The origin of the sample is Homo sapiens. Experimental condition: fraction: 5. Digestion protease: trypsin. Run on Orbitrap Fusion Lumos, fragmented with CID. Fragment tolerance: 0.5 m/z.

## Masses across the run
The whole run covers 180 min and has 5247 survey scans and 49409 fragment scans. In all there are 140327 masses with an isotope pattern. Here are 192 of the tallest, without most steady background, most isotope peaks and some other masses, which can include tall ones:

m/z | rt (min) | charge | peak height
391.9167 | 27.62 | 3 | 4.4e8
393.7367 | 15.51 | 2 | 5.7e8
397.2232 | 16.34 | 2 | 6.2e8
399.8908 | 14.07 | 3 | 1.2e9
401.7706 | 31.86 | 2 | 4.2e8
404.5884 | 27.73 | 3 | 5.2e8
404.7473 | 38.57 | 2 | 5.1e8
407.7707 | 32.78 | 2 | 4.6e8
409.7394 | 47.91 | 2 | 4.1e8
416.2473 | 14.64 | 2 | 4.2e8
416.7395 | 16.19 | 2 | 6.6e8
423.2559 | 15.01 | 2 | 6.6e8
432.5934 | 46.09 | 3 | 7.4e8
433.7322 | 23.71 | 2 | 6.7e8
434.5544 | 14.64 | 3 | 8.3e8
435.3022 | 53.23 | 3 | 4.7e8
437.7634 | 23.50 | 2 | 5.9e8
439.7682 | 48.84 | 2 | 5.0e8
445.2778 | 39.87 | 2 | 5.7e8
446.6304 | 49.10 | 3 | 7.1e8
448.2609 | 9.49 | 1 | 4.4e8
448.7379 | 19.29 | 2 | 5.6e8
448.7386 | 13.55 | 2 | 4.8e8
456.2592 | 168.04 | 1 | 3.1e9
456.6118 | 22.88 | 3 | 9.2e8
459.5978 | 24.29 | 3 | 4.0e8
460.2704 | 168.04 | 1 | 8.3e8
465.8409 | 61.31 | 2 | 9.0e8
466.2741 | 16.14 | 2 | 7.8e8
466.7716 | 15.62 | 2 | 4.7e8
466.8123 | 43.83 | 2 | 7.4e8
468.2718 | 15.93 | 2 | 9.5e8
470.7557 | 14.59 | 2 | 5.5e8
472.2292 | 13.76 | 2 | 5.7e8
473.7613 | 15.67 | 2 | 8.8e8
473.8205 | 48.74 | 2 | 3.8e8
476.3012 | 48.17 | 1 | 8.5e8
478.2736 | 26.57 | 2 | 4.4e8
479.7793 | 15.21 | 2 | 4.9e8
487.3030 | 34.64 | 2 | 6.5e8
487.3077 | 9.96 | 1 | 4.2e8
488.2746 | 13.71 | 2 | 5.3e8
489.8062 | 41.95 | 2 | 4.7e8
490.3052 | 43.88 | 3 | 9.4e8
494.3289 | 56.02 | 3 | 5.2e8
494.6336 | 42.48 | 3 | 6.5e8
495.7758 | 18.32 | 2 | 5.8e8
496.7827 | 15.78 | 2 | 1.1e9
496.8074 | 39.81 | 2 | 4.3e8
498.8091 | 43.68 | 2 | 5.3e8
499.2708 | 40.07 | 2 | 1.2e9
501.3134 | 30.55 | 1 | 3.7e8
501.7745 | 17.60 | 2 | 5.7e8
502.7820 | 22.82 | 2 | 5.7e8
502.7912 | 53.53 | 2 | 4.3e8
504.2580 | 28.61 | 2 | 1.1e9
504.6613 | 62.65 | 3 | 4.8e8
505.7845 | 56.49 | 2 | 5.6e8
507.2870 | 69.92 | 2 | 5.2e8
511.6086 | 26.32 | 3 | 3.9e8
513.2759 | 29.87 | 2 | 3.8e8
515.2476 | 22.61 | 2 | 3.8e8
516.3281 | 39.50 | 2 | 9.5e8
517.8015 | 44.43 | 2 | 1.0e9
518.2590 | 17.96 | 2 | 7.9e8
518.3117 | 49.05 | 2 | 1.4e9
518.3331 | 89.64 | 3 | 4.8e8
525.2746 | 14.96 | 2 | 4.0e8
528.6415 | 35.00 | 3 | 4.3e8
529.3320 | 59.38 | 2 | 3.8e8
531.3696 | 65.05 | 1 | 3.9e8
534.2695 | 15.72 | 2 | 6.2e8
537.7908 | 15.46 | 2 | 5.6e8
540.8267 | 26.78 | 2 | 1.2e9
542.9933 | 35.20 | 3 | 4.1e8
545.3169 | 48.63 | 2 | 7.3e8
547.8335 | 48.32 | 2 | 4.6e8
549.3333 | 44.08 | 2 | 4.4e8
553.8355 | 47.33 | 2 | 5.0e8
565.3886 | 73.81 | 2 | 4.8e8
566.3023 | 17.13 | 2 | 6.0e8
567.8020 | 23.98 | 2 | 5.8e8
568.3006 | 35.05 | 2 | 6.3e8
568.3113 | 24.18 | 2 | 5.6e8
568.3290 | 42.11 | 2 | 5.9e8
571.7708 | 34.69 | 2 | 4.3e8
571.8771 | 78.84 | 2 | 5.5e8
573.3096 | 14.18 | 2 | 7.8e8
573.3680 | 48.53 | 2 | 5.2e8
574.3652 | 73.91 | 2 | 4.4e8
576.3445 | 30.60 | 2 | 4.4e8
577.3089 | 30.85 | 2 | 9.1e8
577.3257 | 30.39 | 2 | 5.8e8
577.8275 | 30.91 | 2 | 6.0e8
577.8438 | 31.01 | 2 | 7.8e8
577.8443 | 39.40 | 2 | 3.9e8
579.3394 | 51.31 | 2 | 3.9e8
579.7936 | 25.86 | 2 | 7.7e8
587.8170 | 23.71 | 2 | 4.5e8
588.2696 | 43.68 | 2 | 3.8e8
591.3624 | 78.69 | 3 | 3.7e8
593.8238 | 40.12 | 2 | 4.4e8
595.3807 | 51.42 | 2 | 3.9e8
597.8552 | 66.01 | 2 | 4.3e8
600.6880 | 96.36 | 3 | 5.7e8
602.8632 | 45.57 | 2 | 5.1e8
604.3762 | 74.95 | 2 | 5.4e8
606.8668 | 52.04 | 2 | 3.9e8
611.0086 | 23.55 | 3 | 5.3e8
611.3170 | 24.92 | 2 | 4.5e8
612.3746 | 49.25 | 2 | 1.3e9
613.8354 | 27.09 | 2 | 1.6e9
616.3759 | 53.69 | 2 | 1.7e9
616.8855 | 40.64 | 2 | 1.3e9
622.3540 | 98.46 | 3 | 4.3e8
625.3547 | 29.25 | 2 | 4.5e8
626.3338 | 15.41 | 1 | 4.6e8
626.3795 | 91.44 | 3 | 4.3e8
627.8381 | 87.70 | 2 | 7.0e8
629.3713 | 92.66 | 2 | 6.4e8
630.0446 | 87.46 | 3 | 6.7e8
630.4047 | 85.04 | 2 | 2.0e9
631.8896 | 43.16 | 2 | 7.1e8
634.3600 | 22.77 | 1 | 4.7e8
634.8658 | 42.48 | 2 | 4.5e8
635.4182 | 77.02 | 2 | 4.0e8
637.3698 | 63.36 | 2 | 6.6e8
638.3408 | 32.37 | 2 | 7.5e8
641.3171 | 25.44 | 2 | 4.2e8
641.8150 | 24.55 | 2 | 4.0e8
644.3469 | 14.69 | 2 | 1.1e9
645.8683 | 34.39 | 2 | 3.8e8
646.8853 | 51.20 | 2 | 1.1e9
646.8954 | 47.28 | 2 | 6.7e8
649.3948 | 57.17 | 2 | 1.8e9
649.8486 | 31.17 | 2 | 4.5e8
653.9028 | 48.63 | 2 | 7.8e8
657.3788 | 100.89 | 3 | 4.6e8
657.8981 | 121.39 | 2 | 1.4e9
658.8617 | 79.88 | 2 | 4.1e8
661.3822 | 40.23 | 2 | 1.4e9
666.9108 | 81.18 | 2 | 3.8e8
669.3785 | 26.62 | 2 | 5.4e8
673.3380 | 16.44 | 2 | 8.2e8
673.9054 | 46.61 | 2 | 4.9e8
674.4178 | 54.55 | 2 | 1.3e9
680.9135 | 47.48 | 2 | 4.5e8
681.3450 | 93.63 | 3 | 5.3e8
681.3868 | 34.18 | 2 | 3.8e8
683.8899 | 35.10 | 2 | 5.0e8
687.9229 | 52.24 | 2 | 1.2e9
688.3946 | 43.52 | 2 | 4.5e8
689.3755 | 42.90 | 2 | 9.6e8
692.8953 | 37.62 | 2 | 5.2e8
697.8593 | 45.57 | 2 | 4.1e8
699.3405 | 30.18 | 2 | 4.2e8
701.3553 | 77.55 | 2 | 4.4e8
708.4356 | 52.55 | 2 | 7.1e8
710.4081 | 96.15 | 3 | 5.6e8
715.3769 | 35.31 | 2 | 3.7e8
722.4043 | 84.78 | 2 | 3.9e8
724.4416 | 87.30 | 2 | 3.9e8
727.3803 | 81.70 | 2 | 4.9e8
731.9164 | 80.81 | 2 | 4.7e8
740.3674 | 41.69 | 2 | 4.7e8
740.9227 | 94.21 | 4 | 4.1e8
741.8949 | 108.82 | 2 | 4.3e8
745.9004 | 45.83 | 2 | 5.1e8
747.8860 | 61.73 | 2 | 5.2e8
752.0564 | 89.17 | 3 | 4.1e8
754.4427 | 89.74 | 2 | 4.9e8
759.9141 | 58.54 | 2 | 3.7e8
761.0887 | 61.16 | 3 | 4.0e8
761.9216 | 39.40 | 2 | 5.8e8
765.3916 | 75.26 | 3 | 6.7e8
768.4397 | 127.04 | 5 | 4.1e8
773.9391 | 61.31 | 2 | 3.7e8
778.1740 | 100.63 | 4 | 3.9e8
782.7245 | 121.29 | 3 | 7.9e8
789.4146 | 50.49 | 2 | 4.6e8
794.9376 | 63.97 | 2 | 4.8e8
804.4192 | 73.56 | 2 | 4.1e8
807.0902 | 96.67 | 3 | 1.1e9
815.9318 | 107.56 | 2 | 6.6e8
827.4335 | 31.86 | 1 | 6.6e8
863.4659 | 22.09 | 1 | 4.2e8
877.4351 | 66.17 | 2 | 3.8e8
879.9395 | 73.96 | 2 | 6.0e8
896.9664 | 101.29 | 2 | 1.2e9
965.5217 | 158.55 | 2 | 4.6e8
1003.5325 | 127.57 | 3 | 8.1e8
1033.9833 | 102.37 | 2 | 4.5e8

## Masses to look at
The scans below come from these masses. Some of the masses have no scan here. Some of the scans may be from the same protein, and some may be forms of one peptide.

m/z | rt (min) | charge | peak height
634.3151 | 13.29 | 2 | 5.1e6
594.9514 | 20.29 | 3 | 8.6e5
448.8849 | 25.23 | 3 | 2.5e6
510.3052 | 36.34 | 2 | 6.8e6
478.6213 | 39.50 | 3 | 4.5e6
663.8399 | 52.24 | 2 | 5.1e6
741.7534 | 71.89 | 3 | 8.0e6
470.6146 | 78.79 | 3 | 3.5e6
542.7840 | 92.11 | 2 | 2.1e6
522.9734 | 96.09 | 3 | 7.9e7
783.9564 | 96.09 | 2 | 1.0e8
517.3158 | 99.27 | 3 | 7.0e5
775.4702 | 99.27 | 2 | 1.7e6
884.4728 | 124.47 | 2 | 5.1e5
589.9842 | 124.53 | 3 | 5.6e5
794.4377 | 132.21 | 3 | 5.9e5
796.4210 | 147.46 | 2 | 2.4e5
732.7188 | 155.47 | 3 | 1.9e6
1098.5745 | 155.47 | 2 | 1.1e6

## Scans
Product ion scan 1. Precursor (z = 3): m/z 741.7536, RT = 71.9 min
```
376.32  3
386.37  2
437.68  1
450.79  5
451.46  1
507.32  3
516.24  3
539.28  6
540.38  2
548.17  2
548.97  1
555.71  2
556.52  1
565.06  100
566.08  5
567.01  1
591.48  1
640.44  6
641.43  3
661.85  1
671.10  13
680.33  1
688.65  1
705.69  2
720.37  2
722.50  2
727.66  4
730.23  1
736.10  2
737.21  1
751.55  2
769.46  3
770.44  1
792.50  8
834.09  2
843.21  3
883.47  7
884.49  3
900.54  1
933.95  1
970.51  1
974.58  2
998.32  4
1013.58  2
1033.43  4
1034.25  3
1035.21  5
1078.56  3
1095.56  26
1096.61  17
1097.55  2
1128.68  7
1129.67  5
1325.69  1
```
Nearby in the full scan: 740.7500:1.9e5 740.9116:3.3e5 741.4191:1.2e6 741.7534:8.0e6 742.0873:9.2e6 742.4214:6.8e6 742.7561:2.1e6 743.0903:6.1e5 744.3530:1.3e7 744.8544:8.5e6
Peaks accounted for: 376.32: y1; 450.79: b4++; 507.32: b5++; 565.06: b6++; 671.10: b8++; 769.46: y4; 770.44: y4 13C; 792.50: b10++; 834.09: b11-H2O++; 843.21: b11++; 883.47: y5; 884.49: y5 13C; 1013.58: b5; 1078.56: y7-NH3; 1095.56: y7; 1096.61: y7 13C; 1128.68: b6; 1129.67: b6 13C
Match: (+229.16)-K(+229.16)ALELDPDNETYK(+229.16)
Certainty: high

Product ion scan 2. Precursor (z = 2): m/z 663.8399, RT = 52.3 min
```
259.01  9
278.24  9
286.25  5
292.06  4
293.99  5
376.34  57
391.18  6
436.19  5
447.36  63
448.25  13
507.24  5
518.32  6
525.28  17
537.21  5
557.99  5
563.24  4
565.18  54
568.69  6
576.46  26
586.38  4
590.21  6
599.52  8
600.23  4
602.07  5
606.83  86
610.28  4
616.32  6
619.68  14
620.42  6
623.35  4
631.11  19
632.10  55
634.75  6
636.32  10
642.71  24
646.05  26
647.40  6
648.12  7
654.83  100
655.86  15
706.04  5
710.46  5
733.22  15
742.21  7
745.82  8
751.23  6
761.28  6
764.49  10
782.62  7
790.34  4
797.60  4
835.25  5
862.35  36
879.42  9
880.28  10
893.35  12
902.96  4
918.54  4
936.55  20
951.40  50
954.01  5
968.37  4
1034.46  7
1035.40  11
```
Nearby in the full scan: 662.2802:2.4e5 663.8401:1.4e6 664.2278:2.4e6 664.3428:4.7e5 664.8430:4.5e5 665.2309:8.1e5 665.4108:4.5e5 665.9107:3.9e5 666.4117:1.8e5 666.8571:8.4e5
Peaks accounted for: no ion series assigned
Match: not identified

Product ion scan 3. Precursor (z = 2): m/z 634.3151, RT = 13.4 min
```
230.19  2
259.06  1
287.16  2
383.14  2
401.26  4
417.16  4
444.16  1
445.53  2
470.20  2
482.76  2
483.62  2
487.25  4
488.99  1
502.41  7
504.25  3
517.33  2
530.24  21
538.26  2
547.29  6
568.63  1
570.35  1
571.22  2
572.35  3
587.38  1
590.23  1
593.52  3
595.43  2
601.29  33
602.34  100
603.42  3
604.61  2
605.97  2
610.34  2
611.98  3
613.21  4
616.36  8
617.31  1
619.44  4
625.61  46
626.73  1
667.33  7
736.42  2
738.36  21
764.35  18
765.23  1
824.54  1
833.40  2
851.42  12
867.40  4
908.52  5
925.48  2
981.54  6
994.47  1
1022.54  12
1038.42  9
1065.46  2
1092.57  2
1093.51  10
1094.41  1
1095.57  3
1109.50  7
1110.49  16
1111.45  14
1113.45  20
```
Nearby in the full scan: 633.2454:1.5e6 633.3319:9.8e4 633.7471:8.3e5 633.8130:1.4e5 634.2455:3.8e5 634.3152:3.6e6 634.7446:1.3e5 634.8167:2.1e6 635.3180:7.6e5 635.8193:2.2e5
Peaks accounted for: 287.16: b1; 401.26: b2; 417.16: y4; 487.25: y5-NH3; 502.41: a3; 504.25: y5; 530.24: b3; 601.29: b4; 625.61: precursor-H2O++; 667.33: y6; 736.42: a5; 738.36: y7; 764.35: b5; 765.23: b5 13C; 833.40: b6-H2O; 851.42: b6; 867.40: y8; 908.52: b7; 981.54: y9; 1022.54: b8; 1093.51: b9; 1094.41: b9 13C
Match: (+229.16)-GNEAYSGNAR
Certainty: high

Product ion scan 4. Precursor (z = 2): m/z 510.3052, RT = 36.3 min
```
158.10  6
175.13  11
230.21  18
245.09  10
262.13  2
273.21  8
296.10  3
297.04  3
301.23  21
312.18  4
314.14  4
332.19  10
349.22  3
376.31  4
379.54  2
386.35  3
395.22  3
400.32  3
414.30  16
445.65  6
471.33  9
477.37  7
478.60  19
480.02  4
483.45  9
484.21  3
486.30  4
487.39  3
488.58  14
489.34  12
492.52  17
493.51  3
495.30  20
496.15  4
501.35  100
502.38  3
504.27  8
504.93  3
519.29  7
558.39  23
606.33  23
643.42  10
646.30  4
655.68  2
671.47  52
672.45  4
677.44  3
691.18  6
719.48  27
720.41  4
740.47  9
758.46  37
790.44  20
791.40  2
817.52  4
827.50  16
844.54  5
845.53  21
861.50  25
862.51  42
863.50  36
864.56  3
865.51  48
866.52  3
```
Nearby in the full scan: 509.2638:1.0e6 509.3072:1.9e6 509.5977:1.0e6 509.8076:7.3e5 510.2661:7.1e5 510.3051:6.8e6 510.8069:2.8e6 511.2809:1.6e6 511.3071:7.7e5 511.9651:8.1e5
Peaks accounted for: 158.10: y1-NH3; 175.13: y1; 245.09: y2-NH3; 262.13: y2; 273.21: a1; 301.23: b1; 332.19: y3-NH3; 349.22: y3; 386.35: a2; 414.30: b2; 483.45: b3-H2O; 519.29: y5; 558.39: b4; 606.33: y6; 643.42: a5; 671.47: b5; 672.45: b5 13C; 719.48: y7; 720.41: y7 13C; 740.47: b6-H2O; 758.46: b6; 817.52: a7; 827.50: b7-H2O; 845.53: b7
Match: (+229.16)-ALSGLSSR
Certainty: high

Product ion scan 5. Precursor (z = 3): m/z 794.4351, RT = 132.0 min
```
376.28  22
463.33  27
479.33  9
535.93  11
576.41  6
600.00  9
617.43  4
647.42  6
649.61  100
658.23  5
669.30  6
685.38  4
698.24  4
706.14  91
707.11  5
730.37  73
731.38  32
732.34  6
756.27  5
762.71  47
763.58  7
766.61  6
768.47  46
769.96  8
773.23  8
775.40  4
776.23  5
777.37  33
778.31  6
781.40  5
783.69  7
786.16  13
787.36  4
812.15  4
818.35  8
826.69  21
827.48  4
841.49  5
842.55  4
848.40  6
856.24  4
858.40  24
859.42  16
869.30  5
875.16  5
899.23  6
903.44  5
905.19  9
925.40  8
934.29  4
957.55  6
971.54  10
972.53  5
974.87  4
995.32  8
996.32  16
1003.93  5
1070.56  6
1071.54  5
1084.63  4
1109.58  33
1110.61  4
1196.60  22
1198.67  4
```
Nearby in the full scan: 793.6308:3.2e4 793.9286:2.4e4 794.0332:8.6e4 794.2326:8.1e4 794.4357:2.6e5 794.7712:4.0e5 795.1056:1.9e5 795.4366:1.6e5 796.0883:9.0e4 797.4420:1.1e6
Peaks accounted for: 479.33: b7++; 535.93: b8++; 600.00: b9++; 649.61: b10++; 706.14: b11++; 730.37: y6; 731.38: y6 13C; 762.71: b12++; 826.69: b13++; 858.40: y7; 859.42: y7 13C; 875.16: b14++; 957.55: b7; 971.54: y8; 972.53: y8 13C; 1070.56: b8; 1071.54: b8 13C; 1084.63: y9; 1198.67: b9
Match: (+229.16)-SLNNPAMLQVLLQPQLC(+57.02)GR
Certainty: fairly high

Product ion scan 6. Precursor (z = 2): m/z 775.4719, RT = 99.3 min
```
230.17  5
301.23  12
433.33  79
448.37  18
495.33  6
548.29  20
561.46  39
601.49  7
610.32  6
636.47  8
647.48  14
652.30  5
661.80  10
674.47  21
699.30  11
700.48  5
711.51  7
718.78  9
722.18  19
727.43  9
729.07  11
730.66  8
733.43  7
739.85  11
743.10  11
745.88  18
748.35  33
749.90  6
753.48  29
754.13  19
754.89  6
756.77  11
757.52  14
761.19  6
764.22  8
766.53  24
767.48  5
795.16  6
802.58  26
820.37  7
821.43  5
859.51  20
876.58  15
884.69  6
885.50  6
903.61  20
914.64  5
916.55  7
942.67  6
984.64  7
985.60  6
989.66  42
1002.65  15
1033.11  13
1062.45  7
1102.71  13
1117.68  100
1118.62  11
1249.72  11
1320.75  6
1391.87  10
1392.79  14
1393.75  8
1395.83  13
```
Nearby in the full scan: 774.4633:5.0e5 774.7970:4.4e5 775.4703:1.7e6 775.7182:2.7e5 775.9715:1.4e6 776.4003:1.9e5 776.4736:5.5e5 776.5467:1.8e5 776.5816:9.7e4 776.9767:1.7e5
Peaks accounted for: 301.23: b1; 433.33: y2; 448.37: b2; 495.33: y7++; 548.29: y3; 561.46: b3; 647.48: y4; 674.47: b4; 748.35: y5; 766.53: precursor-H2O++; 802.58: b5; 859.51: y6-NH3; 876.58: y6; 885.50: b6-H2O; 903.61: b6; 984.64: b7-H2O; 989.66: y7; 1002.65: b7; 1102.71: y8; 1117.68: b8; 1118.62: b8 13C; 1249.72: y9
Match: (+229.16)-AFLLQTVDGK(+229.16)
Certainty: high

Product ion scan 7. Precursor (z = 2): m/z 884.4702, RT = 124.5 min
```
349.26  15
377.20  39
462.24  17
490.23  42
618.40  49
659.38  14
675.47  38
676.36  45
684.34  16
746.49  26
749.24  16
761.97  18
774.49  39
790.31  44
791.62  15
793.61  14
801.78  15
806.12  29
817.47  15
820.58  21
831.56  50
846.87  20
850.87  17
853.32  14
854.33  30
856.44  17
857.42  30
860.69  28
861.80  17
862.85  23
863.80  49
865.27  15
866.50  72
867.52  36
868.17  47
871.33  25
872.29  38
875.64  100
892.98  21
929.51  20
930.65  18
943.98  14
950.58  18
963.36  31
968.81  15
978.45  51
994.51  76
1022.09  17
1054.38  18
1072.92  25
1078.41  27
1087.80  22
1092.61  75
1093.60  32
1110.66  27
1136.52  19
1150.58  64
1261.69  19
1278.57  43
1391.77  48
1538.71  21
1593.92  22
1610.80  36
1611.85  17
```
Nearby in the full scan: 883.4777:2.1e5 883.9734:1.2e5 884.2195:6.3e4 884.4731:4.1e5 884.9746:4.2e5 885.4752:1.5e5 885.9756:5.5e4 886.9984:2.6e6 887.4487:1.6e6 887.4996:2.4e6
Peaks accounted for: 349.26: a1; 377.20: b1; 462.24: a2; 490.23: b2; 618.40: b3; 659.38: y5-NH3; 675.47: b4; 676.36: y5; 746.49: a5; 774.49: b5; 790.31: y6; 831.56: b6; 875.64: precursor-H2O++; 950.58: a7; 978.45: b7; 994.51: y8; 1092.61: b8; 1093.60: y9; 1150.58: y10; 1261.69: y11-NH3; 1278.57: y11; 1391.77: y12; 1593.92: b12
Match: (+229.16)-FLQGVGFNPFQER
Certainty: high

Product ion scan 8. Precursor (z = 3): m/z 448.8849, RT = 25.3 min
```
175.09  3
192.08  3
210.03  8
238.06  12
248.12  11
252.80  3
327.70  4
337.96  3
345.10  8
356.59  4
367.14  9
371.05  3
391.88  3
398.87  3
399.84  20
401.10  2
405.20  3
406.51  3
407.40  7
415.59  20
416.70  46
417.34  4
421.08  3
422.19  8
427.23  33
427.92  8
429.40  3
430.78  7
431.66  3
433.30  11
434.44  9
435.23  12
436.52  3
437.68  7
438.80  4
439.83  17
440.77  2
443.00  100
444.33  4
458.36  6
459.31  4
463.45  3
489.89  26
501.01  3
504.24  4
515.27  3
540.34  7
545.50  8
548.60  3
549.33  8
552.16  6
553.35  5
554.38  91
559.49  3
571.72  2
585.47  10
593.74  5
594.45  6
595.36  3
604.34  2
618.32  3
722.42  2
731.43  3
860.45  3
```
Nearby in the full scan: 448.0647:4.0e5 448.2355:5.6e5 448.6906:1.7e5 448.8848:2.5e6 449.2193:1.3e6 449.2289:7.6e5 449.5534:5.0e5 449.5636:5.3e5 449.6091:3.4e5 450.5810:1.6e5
Peaks accounted for: no ion series assigned
Match: unidentified

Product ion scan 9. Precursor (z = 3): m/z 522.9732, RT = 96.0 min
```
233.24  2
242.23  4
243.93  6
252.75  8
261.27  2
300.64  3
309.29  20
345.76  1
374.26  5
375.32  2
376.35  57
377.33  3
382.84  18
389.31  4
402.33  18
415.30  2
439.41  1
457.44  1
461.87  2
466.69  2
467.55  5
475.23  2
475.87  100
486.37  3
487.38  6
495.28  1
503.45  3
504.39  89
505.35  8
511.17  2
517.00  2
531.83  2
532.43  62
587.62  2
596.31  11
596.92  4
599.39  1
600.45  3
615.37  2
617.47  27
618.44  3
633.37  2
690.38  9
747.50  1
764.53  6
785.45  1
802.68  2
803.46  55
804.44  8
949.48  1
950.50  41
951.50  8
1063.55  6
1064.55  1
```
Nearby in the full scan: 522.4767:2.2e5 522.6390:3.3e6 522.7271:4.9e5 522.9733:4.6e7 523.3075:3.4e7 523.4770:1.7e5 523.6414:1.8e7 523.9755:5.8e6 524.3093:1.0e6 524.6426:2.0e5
Peaks accounted for: 252.75: y2++; 309.29: y3++; 376.35: y1; 377.33: y1 13C; 382.84: y4++; 402.33: b6++; 415.30: b2; 475.87: b7++; 486.37: y2-H2O; 487.38: y2-NH3; 504.39: y2; 505.35: y2 13C; 532.43: b8++; 596.31: b9++; 600.45: y3-NH3; 617.47: y3; 618.44: y3 13C; 633.37: b4; 690.38: b5; 764.53: y4; 803.46: b6; 804.44: b6 13C; 950.50: b7; 951.50: b7 13C; 1063.55: b8; 1064.55: b8 13C
Match: (+229.16)-ANSMGLFLQK(+229.16)
Certainty: high

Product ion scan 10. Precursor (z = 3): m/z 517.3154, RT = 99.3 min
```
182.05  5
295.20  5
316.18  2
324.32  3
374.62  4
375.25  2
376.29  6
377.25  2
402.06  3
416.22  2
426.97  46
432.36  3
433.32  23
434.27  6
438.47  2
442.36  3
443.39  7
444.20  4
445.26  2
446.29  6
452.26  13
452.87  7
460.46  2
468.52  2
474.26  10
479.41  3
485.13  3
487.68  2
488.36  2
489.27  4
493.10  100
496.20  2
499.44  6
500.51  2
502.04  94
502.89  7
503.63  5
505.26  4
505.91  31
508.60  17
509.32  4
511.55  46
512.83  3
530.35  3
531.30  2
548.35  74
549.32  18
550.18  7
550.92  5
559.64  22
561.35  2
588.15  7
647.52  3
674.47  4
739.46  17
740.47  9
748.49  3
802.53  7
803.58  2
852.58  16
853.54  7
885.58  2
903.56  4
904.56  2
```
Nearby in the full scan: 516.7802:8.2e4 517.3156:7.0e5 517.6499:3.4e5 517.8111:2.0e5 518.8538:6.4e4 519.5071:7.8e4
Same neutral mass as scan 6, at another charge and at about the same time. Shared peaks include scan 6's b3, b4, b5, b6, y2, y3, y4 and y5.
Peaks accounted for: 376.29: y1; 377.25: y1 13C; 433.32: y2; 434.27: y2 13C; 452.26: b6++; 493.10: b7-H2O++; 502.04: b7++; 511.55: precursor-H2O+++; 530.35: y3-H2O; 548.35: y3; 549.32: y3 13C; 559.64: b8++; 561.35: b3; 647.52: y4; 674.47: b4; 748.49: y5; 802.53: b5; 803.58: b5 13C; 903.56: b6; 904.56: b6 13C
Match: (+229.16)-AFLLQTVDGK(+229.16)
Certainty: high

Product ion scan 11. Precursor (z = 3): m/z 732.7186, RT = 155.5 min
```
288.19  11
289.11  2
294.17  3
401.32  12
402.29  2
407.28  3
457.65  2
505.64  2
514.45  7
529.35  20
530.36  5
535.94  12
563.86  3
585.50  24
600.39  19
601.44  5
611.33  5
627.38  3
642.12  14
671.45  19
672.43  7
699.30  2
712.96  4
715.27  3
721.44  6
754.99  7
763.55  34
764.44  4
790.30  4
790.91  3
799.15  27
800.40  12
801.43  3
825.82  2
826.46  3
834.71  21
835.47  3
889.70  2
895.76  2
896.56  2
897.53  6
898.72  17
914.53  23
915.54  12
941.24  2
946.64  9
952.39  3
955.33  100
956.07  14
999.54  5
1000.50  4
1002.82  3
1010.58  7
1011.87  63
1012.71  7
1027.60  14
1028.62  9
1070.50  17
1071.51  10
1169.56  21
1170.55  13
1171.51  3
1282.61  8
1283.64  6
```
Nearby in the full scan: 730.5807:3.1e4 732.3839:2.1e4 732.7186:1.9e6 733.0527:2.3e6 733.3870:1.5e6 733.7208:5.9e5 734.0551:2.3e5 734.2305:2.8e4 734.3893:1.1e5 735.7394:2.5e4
Peaks accounted for: 288.19: y2; 514.45: y9++; 535.94: b9++; 563.86: y10++; 585.50: b10++; 671.45: b12++; 699.30: y6; 790.91: y16++; 800.40: b5; 801.43: b5 13C; 826.46: b15++; 955.33: b17++; 999.54: b8; 1000.50: b8 13C; 1010.58: y9-NH3; 1011.87: b18++; 1027.60: y9; 1028.62: y9 13C; 1070.50: b9; 1071.51: b9 13C; 1169.56: b10; 1170.55: b10 13C
Match: (+229.16)-C(+57.02)EPPSAGAAVTARPGQEIR
Certainty: high

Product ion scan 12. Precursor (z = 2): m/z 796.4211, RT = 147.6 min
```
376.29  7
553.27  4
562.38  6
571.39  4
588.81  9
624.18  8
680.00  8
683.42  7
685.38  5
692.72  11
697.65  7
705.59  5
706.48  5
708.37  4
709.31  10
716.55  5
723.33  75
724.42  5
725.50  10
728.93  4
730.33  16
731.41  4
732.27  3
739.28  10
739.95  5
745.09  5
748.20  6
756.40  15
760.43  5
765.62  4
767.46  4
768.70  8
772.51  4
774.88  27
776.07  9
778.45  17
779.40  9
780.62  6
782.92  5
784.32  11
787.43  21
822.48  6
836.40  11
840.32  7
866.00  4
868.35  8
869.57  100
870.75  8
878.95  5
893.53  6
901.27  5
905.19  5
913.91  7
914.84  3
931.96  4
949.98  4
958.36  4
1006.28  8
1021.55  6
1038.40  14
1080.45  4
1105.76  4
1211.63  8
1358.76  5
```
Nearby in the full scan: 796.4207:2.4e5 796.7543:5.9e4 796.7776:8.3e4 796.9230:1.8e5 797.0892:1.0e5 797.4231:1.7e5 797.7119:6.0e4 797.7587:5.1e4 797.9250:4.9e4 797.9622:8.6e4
Peaks accounted for: 553.27: b3-H2O; 571.39: b3; 685.38: b4; 723.33: y6; 724.42: y6 13C; 739.28: b5-NH3; 756.40: b5; 787.43: precursor-H2O++; 836.40: y7; 869.57: b6; 870.75: b6 13C; 1021.55: y9; 1211.63: b9; 1358.76: b10
Match: (+229.16)-DLLNALPNMFTN
Certainty: high

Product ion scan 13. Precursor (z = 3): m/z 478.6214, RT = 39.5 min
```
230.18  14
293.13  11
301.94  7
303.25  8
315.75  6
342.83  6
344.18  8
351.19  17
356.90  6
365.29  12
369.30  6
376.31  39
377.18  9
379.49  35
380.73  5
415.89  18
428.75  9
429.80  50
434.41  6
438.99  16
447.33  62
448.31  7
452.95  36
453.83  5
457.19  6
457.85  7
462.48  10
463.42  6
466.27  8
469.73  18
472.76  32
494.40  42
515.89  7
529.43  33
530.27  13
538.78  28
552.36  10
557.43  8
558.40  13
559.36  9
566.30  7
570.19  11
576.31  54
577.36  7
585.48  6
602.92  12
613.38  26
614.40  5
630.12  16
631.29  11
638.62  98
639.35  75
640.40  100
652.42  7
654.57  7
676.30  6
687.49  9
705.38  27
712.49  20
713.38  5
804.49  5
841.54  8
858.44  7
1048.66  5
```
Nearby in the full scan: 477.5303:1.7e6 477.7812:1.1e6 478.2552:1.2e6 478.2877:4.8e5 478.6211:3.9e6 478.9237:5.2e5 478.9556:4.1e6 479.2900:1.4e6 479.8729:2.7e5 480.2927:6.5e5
Peaks accounted for: 315.75: b3++; 344.18: y4-H2O++; 365.29: b4++; 376.31: y1; 377.18: y1 13C; 429.80: b5++; 447.33: y2; 448.31: y2 13C; 466.27: b2-NH3; 472.76: precursor-H2O+++; 494.40: b6++; 515.89: y7-H2O++; 558.40: y3-H2O; 576.31: y3; 577.36: y3 13C; 613.38: b3-NH3; 614.40: b3-NH3 13C; 705.38: y4; 804.49: y5; 858.44: b5; 1048.66: y7
Match: (+229.16)-RPFVEEAK(+229.16)
Certainty: high

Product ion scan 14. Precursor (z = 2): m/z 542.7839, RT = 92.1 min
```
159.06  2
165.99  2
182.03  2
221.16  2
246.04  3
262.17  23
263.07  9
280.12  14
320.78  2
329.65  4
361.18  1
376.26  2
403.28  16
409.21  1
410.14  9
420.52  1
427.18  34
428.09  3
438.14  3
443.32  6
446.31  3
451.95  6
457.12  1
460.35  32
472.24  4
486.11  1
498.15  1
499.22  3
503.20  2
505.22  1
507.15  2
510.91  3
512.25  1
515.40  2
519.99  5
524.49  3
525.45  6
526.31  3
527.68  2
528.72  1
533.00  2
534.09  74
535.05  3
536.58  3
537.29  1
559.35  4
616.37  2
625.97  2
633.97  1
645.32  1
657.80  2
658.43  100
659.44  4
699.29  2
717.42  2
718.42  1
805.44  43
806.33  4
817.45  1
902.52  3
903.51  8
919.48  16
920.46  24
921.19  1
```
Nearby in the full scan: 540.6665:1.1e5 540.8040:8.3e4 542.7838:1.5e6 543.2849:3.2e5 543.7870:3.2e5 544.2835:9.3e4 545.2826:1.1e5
Peaks accounted for: 262.17: y2-H2O; 280.12: y2; 410.14: y3-NH3; 427.18: y3; 428.09: y3 13C; 472.24: b2; 534.09: precursor-H2O++; 559.35: b3; 658.43: b4; 659.44: b4 13C; 805.44: b5; 806.33: b5 13C; 902.52: b6-NH3; 919.48: b6
Match: (+229.16)-NQSVFNF
Certainty: high

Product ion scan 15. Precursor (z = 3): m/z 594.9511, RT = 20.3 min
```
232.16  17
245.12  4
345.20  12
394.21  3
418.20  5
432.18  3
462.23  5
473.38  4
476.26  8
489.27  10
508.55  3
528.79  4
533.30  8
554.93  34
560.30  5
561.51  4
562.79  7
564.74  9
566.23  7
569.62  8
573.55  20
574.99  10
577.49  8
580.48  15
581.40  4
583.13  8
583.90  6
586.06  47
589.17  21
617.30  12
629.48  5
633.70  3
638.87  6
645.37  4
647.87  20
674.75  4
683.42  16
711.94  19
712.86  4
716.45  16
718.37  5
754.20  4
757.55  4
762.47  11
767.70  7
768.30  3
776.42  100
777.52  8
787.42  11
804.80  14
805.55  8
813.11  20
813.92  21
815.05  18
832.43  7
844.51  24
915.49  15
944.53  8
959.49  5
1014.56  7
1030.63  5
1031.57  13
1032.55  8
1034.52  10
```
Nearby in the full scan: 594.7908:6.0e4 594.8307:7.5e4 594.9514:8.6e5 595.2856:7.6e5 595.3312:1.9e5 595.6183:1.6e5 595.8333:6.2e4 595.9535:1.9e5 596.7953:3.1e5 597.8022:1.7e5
Peaks accounted for: 232.16: y2; 418.20: y4; 489.27: y5; 533.30: b6++; 574.99: b7-H2O++; 589.17: precursor-H2O+++; 617.30: y6; 645.37: b3-NH3; 647.87: b8++; 683.42: b9++; 711.94: b10++; 718.37: y7; 776.42: b11++; 804.80: b12++; 832.43: y8
Match: (+229.16)-ERFC(+57.02)ENTQAGEGR
Certainty: high

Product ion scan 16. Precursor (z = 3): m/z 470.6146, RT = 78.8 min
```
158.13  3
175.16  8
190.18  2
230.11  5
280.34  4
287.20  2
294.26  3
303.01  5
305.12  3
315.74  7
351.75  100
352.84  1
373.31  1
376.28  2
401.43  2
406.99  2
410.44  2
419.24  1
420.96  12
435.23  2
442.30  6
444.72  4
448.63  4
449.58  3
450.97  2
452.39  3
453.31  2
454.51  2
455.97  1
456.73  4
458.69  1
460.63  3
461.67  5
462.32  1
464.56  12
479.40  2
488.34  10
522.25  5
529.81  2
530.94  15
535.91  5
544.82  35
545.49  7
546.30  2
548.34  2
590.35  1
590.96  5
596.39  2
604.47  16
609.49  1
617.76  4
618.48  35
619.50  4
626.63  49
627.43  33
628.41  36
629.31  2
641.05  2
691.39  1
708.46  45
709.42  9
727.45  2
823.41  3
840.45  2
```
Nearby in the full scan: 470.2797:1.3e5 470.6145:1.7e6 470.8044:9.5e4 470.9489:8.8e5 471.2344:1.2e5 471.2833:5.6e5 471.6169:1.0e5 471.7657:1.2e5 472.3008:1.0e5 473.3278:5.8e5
Peaks accounted for: 158.13: y1-NH3; 175.16: y1; 294.26: b1++; 351.75: b2++; 435.23: y3; 464.56: precursor-H2O+++; 488.34: b4++; 522.25: y4; 544.82: b5++; 618.48: b6++; 708.46: y5; 709.42: y5 13C; 823.41: y6
Match: (+229.16)-K(+229.16)DWSLFR
Certainty: high

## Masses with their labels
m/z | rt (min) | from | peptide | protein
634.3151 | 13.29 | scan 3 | (+229.16)-GNEAYSGNAR | ARHGAP21
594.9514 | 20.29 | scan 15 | (+229.16)-ERFC(+57.02)ENTQAGEGR | GLG1
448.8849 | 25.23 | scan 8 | no label | -
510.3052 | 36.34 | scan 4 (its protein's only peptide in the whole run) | (+229.16)-ALSGLSSR | CDS1 (rests on one peptide)
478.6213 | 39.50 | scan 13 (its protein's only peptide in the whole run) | (+229.16)-RPFVEEAK(+229.16) | SOX15 (rests on one peptide)
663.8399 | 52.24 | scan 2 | no label | -
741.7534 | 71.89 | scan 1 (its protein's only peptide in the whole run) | (+229.16)-K(+229.16)ALELDPDNETYK(+229.16) | SGTA (rests on one peptide)
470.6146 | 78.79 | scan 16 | (+229.16)-K(+229.16)DWSLFR | PIGT
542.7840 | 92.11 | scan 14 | (+229.16)-NQSVFNF | FDFT1
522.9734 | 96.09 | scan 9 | (+229.16)-ANSMGLFLQK(+229.16) | FDFT1
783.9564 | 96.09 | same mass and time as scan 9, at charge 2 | (+229.16)-ANSMGLFLQK(+229.16) | FDFT1
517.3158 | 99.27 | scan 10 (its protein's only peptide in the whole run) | (+229.16)-AFLLQTVDGK(+229.16) | CDC25B (rests on one peptide)
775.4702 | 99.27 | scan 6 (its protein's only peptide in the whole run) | (+229.16)-AFLLQTVDGK(+229.16) | CDC25B (rests on one peptide)
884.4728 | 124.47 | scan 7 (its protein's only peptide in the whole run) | (+229.16)-FLQGVGFNPFQER | RAD54L2 (rests on one peptide)
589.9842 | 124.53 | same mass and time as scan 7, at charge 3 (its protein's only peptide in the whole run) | (+229.16)-FLQGVGFNPFQER | RAD54L2 (rests on one peptide)
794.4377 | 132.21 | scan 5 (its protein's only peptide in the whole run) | (+229.16)-SLNNPAMLQVLLQPQLC(+57.02)GR | RAVER2 (rests on one peptide)
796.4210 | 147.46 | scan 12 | (+229.16)-DLLNALPNMFTN | SEC24B
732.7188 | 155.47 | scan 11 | (+229.16)-C(+57.02)EPPSAGAAVTARPGQEIR | LNPK
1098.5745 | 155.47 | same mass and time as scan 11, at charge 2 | (+229.16)-C(+57.02)EPPSAGAAVTARPGQEIR | LNPK

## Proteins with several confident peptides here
- Scans 9 and 14: 2 peptides of Squalene synthase (FDFT1, P37268). These scans cover residues 204-213 and 282-288 of its 417 residues.